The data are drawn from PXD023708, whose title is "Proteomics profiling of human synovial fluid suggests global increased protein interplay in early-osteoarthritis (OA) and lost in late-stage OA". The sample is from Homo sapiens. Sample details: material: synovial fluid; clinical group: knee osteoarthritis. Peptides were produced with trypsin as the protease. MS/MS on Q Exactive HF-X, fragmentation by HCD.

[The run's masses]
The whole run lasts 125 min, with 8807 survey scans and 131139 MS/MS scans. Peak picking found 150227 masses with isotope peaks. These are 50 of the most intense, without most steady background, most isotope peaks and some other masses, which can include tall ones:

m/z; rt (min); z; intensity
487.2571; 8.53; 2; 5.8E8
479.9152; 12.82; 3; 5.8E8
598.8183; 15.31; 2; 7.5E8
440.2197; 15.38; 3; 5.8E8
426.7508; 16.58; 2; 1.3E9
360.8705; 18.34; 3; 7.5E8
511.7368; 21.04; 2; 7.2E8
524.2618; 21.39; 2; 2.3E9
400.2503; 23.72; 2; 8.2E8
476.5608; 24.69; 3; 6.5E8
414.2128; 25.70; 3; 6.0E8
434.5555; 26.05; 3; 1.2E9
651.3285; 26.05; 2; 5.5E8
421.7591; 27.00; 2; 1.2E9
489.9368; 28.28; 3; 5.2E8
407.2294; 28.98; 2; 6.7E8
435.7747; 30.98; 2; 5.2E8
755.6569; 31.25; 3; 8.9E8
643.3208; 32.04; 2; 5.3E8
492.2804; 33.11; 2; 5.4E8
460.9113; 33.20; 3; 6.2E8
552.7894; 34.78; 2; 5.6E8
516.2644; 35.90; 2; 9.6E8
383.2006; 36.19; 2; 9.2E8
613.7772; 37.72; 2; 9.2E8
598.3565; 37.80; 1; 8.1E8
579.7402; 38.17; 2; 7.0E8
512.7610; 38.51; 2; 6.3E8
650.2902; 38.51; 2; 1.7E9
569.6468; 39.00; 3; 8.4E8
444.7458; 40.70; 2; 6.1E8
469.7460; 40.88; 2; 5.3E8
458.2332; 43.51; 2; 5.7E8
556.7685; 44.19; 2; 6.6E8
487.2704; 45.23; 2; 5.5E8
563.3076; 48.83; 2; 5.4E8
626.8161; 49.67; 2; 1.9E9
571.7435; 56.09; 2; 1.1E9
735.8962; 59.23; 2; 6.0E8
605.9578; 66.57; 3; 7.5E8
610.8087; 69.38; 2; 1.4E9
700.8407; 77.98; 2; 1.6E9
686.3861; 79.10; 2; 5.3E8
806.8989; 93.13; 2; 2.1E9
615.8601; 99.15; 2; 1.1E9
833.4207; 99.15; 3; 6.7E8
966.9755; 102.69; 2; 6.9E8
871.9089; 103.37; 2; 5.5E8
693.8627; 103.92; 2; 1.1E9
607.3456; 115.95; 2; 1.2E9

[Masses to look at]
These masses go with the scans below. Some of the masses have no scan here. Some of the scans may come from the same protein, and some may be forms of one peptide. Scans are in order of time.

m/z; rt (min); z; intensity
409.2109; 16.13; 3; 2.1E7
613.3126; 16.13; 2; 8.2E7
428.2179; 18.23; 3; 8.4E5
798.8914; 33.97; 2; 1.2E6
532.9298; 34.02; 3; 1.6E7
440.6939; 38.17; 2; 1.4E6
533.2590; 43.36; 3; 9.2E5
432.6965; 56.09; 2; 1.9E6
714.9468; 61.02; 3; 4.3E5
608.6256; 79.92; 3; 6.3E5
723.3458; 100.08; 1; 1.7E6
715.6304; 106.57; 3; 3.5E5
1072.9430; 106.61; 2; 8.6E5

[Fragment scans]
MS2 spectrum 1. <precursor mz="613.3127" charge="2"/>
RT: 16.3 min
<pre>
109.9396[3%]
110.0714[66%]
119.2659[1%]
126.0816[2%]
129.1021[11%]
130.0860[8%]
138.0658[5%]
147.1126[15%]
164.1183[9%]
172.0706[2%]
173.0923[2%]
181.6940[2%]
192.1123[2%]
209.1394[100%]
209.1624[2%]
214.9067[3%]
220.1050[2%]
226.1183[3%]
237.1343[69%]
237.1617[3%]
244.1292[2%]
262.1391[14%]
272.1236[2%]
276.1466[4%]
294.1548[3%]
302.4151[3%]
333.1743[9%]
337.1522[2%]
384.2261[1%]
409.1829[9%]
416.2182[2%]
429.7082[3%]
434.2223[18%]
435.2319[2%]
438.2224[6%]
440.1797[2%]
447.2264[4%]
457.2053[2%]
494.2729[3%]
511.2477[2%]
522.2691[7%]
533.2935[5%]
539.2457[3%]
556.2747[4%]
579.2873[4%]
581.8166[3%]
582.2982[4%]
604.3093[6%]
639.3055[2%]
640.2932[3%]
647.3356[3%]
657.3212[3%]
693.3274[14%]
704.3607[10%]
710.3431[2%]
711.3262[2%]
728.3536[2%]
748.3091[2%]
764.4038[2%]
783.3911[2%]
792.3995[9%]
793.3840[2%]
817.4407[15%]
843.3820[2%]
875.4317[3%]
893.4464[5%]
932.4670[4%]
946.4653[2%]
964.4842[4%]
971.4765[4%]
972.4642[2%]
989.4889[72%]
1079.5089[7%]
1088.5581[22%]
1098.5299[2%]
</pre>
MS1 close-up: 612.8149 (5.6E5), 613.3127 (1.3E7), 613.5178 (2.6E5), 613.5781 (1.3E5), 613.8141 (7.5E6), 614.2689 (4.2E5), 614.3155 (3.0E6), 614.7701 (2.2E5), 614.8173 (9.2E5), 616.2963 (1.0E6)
Putative IDs:
#1 HVGDLGNVTADK (firm, 99%)
Assigned peaks: y_1 +K at 147.1126, y_2 +D at 262.1391, y_3 +A at 333.1743, y_4 +T at 434.2223, y_5 +V at 533.2935, y_6 +N at 647.3356, y_7 +G at 704.3607, y_8 +L at 817.4407, y_9 +D at 932.4670, y_10 +G at 989.4889, y_11 +V at 1088.5581, b_2 +HV at 237.1343, b_3 +G at 294.1548, b_4 +D at 409.1829, b_5 +L at 522.2691, b_6 +G at 579.2873, b_7 +N at 693.3274, b_8 +V at 792.3995, b_9 +T at 893.4464, b_9^2 at 447.2264, b_10 +A at 964.4842, b_11 +D at 1079.5089, y_1-H2O at 129.1021, y_1-NH3 at 130.0860, y_2-H2O at 244.1292, y_4-H2O at 416.2182, y_10-H2O at 971.4765, y_10-NH3 at 972.4642, b_3-H2O at 276.1466, b_9-H2O at 875.4317, b_9-H2O^2 at 438.2224, b_10-H2O at 946.4653, a_2 at 209.1394, a_5 at 494.2729, a_8 at 764.4038, prec-H2O^2 at 604.3093, internal GN at 172.0706, internal TA at 173.0923, internal VGD at 272.1236, internal LGNV at 384.2261, H immonium at 110.0714

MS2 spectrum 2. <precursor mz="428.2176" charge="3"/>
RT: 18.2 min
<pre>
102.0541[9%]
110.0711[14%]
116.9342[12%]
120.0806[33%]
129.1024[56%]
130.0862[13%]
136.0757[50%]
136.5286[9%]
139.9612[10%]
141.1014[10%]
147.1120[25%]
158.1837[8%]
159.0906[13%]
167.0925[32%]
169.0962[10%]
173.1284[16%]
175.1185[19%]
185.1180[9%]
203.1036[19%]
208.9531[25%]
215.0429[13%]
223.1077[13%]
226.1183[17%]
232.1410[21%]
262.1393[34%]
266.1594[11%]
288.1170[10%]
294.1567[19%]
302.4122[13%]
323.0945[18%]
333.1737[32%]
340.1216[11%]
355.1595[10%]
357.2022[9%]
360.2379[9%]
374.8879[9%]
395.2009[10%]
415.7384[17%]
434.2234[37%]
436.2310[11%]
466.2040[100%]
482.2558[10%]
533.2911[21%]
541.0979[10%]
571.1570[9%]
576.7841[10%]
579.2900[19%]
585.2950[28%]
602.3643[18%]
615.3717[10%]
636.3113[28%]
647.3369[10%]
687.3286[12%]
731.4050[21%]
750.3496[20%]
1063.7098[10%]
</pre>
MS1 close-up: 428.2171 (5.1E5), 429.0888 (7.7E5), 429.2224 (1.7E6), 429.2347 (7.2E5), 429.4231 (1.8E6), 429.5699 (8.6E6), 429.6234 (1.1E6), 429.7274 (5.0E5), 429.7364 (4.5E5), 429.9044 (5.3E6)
Relative to scan 1, the neutral mass is about 57.02 Da heavier. Shared peaks include scan 1's y_1, y_2, y_3, y_4, y_5 and y_6. Shifted by that mass: that scan's b_2 to 294.1567, b_4 to 466.2040, b_5 to 579.2900, b_6 to 636.3113, b_7 to 750.3496.
Putative IDs:
#1 H(cam)VGDLGNVTADK (fair, 65%)
#2 (cam)-HVGDLGNVTADK (speculative, 10%)
Positional isomers that this scan does not fully resolve.
Assigned peaks, taking the likeliest candidate: y_1 +K at 147.1120, y_2 +D at 262.1393, y_3 +A at 333.1737, y_3^2 at 167.0925, y_4 +T at 434.2234, y_5 +V at 533.2911, y_6 +N at 647.3369, b_2 +H(cam)V at 294.1567, b_4 +GD at 466.2040, b_5 +L at 579.2900, b_6 +G at 636.3113, b_7 +N at 750.3496, y_1-H2O at 129.1024, y_1-NH3 at 130.0862, y_7-NH3 at 687.3286, a_2 at 266.1594, internal TAD at 288.1170, H immonium at 110.0711

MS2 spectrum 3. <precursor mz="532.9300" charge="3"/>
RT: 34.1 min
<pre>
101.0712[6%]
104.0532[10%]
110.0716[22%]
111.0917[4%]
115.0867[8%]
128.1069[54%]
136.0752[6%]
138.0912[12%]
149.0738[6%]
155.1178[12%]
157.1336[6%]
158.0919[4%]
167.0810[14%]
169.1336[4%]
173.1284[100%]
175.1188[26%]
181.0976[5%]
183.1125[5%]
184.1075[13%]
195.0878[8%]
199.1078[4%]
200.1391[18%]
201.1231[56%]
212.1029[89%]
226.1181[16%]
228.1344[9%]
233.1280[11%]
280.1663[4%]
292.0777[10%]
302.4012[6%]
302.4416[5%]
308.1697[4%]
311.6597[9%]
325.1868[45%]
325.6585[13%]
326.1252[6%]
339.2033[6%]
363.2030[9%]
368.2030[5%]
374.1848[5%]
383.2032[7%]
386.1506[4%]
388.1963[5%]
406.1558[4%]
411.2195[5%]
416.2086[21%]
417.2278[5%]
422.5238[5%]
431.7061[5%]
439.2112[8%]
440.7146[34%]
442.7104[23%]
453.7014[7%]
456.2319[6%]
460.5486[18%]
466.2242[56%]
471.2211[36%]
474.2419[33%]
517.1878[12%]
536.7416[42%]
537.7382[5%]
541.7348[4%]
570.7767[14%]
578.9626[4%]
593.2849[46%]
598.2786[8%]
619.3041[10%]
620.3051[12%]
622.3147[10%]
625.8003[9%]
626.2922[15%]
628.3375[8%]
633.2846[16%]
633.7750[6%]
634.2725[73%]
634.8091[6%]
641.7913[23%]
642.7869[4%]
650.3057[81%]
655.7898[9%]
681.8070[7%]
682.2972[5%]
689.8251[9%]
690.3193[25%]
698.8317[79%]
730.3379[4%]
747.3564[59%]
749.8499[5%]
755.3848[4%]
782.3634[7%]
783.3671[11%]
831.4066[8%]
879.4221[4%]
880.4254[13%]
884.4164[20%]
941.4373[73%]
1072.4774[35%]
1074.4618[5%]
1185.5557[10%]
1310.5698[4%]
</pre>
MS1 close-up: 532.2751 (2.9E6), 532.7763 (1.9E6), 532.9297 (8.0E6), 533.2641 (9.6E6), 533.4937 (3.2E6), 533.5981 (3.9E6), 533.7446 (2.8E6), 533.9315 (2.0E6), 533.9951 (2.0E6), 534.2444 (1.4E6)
Putative IDs:
#1 VTPNLMGHLC(cam)GNQR (firm, 99%)
Assigned peaks: y_1 +R at 175.1188, y_4 +GNQ at 474.2419, y_5 +C(cam) at 634.2725, y_6 +L at 747.3564, y_6^2 at 374.1848, y_7 +H at 884.4164, y_7^2 at 442.7104, y_8 +G at 941.4373, y_8^2 at 471.2211, y_9 +M at 1072.4774, y_9^2 at 536.7416, y_10 +L at 1185.5557, y_10^2 at 593.2849, y_11^2 +N at 650.3057, y_12^2 +P at 698.8317, y_12^3 at 466.2242, b_2 +VT at 201.1231, y_1-NH3 at 158.0919, y_4-H2O at 456.2319, y_11-NH3^2 at 641.7913, y_12-NH3^2 at 690.3193, b_2-H2O at 183.1125, b_3-H2O at 280.1663, a_2 at 173.1284, internal TP-H2O at 181.0976, internal PN-CO at 184.1075, internal GH at 195.0878, internal TP at 199.1078, internal NL-CO at 200.1391, internal PN at 212.1029, internal NL at 228.1344, internal GHL at 308.1697, internal PNL at 325.1868, internal MGH at 326.1252, internal LMGH at 439.2112, Q immonium at 101.0712, M immonium at 104.0532, H immonium at 110.0716

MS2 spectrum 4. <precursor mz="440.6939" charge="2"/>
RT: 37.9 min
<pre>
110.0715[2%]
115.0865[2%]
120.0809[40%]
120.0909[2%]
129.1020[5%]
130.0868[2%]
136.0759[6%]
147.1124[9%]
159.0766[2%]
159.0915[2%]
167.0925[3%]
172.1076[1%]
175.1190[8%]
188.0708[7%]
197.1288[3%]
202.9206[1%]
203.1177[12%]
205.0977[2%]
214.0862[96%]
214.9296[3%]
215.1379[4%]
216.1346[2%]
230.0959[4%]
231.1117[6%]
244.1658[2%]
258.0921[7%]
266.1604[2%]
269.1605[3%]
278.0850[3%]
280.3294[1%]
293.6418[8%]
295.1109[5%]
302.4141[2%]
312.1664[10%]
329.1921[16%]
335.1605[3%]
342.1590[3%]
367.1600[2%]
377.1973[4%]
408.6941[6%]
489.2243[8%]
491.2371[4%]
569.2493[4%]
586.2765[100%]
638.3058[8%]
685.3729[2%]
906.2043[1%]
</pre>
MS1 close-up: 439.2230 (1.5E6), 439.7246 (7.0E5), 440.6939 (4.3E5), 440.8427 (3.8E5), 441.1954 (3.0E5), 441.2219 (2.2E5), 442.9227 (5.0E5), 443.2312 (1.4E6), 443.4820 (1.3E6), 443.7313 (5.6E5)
Putative IDs:
#1 M(ox)FPGC(cam)PR (fair, 65%)
#2 M(ox)FPC(cam)GPR (speculative, 15%)
The peaks leave doubt about the order of one residue pair.
Assigned peaks, taking the likeliest candidate: y_1 +R at 175.1190, y_4 +GC(cam)P at 489.2243, y_5 +P at 586.2765, y_5^2 at 293.6418, b_2 +M(ox)F at 295.1109, y_5-NH3 at 569.2493, b_2-CH4SO at 231.1117, prec-CH4SO^2 at 408.6941, internal C(cam)P-CO at 230.0959, internal C(cam)P at 258.0921, F immonium at 120.0809

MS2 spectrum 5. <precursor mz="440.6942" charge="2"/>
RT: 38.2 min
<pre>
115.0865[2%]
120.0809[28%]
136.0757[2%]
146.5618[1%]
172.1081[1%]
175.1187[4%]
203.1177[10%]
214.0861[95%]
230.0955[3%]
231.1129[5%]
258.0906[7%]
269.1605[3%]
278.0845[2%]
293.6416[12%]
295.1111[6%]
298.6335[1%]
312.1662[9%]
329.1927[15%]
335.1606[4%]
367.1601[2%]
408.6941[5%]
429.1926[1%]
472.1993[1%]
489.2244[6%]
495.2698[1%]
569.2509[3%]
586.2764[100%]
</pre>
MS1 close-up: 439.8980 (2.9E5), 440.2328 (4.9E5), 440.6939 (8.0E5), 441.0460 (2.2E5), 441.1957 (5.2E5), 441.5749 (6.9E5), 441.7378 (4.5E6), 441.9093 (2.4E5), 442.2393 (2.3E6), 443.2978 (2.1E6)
Putative IDs:
#1 M(ox)FPGC(cam)PR (good, 90%)
Assigned peaks: y_1 +R at 175.1187, y_4 +GC(cam)P at 489.2244, y_5 +P at 586.2764, y_5^2 at 293.6416, b_2 +M(ox)F at 295.1111, y_4-NH3 at 472.1993, y_5-NH3 at 569.2509, b_2-CH4SO at 231.1129, prec-CH4SO^2 at 408.6941, internal C(cam)P-CO at 230.0955, internal C(cam)P at 258.0906, F immonium at 120.0809

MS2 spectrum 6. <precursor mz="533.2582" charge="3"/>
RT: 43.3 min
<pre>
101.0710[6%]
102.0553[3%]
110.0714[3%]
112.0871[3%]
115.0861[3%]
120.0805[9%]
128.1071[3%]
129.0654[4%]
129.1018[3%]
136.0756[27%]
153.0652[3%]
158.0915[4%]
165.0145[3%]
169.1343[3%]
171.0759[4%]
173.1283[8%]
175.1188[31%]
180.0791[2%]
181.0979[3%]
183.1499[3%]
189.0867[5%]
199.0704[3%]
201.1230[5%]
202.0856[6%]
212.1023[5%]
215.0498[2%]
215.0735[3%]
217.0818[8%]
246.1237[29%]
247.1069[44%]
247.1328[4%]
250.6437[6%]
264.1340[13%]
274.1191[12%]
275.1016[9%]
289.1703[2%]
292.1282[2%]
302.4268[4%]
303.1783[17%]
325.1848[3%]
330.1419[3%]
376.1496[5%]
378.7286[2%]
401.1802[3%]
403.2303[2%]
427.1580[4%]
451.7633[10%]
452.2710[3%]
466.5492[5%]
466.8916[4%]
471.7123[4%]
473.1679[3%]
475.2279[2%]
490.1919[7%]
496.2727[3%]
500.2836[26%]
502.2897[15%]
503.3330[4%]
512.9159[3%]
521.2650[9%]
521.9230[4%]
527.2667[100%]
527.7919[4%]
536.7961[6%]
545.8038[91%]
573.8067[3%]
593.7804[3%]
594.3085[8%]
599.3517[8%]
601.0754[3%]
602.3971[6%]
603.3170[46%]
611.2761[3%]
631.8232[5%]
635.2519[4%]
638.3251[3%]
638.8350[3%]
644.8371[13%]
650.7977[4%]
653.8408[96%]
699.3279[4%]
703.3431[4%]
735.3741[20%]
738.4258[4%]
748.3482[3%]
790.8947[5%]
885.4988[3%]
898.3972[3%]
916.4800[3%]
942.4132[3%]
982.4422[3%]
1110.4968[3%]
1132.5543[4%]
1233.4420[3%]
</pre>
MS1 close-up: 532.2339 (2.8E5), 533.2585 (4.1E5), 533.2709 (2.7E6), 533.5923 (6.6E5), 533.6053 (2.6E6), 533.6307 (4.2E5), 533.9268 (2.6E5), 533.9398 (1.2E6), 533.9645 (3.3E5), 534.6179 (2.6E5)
Compared with scan 3, this peptide measures about 0.98 Da heavier. Shared peaks include that scan's b_2 and y_1. Shifted by that mass, divided by the ion's charge: scan 3's y_4 to 475.2279, y_5 to 635.2519, y_6 to 748.3482, y_8 to 942.4132, y_8^2 to 471.7123.
Putative IDs:
#1 VTPNLMGHLC(cam)GN(deam)QR (good, 90%)
Assigned peaks: y_1 +R at 175.1188, y_2 +Q at 303.1783, y_4 +GN(deam) at 475.2279, y_5 +C(cam) at 635.2519, y_6 +L at 748.3482, y_8 +GH at 942.4132, y_8^2 at 471.7123, y_10^2 +LM at 593.7804, y_11^2 +N at 650.7977, y_12^2 +P at 699.3279, y_12^3 at 466.5492, b_2 +VT at 201.1230, y_1-NH3 at 158.0915, y_3-NH3 at 401.1802, b_6-H2O at 638.3251, a_2 at 173.1283, Q immonium at 101.0710, H immonium at 110.0714, R-NH3 immonium at 112.0871

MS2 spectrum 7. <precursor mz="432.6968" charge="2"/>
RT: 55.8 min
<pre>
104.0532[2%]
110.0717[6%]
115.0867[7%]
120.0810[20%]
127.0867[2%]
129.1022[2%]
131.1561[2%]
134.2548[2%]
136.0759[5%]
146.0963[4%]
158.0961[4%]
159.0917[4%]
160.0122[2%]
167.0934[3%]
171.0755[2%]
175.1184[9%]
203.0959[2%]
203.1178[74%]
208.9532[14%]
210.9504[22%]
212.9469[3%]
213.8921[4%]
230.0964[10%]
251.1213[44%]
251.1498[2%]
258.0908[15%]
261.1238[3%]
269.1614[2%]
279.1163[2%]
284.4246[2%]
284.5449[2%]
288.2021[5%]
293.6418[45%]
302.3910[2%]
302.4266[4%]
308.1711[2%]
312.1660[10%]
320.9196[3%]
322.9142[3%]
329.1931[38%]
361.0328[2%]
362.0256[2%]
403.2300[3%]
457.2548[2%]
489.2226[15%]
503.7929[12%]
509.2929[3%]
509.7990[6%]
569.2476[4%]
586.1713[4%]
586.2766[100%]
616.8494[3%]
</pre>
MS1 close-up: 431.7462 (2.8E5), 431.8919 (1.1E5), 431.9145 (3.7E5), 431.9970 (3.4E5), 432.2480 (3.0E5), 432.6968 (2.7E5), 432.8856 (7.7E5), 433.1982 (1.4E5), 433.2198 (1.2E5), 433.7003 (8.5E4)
Putative IDs:
#1 MFPGC(cam)PR (tentative, 50%)
Assigned peaks: y_1 +R at 175.1184, y_4 +GC(cam)P at 489.2226, y_5 +P at 586.2766, y_5^2 at 293.6418, b_2 +MF at 279.1163, y_5-NH3 at 569.2476, a_2 at 251.1213, internal C(cam)P-CO at 230.0964, internal C(cam)P at 258.0908, M immonium at 104.0532, F immonium at 120.0810

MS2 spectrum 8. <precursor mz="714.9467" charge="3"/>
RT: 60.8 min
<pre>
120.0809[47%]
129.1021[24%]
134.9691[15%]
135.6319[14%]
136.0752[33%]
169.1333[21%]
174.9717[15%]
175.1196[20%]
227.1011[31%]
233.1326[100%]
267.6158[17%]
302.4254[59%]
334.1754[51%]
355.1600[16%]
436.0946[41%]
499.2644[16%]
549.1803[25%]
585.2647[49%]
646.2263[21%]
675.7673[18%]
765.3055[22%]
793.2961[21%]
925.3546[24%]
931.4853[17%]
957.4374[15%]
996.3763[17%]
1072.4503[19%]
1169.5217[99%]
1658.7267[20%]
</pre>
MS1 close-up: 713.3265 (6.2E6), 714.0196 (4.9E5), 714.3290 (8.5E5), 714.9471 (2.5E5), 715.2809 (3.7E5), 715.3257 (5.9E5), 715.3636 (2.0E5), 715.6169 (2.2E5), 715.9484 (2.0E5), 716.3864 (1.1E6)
Putative IDs:
#1 C(cam)C(cam)DLPFPEQAC(cam)C(cam)AEEEK (good, 90%)
Assigned peaks: y_6 at 765.3055, y_8 +AC(cam) at 996.3763, y_11^2 +PEQ at 675.7673, b_3 +C(cam)C(cam)D at 436.0946, b_4 +L at 549.1803, b_5 +P at 646.2263, b_6 +F at 793.2961, y_1-H2O at 129.1021, internal PEQ at 355.1600, F immonium at 120.0809

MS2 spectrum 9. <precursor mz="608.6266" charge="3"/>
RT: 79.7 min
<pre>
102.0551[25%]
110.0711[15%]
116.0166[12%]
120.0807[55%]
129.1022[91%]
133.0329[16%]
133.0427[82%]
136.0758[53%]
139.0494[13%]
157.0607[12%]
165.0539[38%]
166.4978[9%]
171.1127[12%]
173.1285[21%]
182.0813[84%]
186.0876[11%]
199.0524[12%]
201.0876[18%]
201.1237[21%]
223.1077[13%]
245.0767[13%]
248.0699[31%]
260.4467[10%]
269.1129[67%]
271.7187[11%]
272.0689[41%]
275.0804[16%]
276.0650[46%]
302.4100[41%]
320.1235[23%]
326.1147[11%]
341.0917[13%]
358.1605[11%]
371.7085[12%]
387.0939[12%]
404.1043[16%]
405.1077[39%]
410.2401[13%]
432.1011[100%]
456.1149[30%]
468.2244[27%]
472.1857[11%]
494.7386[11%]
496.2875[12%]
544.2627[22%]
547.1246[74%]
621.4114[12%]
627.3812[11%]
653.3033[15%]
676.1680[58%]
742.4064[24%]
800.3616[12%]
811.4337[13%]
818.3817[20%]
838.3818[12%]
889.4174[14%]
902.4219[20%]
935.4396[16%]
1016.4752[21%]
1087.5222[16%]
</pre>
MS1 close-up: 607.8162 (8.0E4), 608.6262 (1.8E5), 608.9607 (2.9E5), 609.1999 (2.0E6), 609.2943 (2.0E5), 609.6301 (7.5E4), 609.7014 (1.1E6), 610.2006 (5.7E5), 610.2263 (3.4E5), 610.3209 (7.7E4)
Putative IDs:
#1 DGHFTLFAPTNEAFEK (tentative, 55%)
Assigned peaks: y_7 at 838.3818, y_8 +P at 935.4396, y_8^2 at 468.2244, b_7 at 818.3817, b_8 +A at 889.4174, b_10 +PT at 1087.5222, b_10^2 at 544.2627, y_1-H2O at 129.1022, y_9-H2O^2 at 494.7386, b_6-H2O at 653.3033, b_7-H2O at 800.3616, E immonium at 102.0551, H immonium at 110.0711, F immonium at 120.0807

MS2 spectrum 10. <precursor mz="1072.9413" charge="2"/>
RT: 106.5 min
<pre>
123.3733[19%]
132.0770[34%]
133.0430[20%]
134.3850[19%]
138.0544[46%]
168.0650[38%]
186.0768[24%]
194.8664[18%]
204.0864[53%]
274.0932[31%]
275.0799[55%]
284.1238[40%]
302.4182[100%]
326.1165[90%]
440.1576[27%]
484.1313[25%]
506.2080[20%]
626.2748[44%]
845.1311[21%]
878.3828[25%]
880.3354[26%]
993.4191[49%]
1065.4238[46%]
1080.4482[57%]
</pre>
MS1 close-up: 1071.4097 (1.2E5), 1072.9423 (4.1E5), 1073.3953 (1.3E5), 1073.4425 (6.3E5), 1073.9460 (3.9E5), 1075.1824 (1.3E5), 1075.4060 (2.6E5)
Putative IDs:
#1 DPALC(cam)C(cam)YLSPGDEQVNC(cam)F (good, 90%)
Assigned peaks: y_2 +C(cam)F at 326.1165, y_3 +N at 440.1576, y_9 at 1065.4238, b_3 +DPA at 284.1238, b_7 at 880.3354, b_8 +L at 993.4191, b_9 +S at 1080.4482, internal C(cam)C(cam)Y at 484.1313, internal PGDEQV at 626.2748, C(cam) immonium at 133.0430

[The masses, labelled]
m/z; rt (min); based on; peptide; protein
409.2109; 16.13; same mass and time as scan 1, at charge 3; HVGDLGNVTADK; SOD1
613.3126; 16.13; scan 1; HVGDLGNVTADK; SOD1
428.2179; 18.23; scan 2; H(cam)VGDLGNVTADK (uncertain); SOD1, if the peptide is right
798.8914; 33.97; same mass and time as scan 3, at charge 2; VTPNLMGHLC(cam)GNQR; ECM1
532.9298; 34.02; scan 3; VTPNLMGHLC(cam)GNQR; ECM1
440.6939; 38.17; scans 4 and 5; M(ox)FPGC(cam)PR; F5
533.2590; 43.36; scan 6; VTPNLMGHLC(cam)GN(deam)QR; ECM1
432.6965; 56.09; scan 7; MFPGC(cam)PR (only a guess); F5, if the peptide is right
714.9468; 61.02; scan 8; C(cam)C(cam)DLPFPEQAC(cam)C(cam)AEEEK; ECM1
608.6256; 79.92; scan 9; DGHFTLFAPTNEAFEK (uncertain); POSTN, if the peptide is right
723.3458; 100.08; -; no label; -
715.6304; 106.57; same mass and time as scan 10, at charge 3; DPALC(cam)C(cam)YLSPGDEQVNC(cam)F; ECM1
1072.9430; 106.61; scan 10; DPALC(cam)C(cam)YLSPGDEQVNC(cam)F; ECM1

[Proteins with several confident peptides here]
- Scans 3, 6, 8 and 10: 3 peptides of Extracellular matrix protein 1 (ECM1, Q16610). These scans cover residues 417-430, 449-465 and 482-499 of its 540 residues.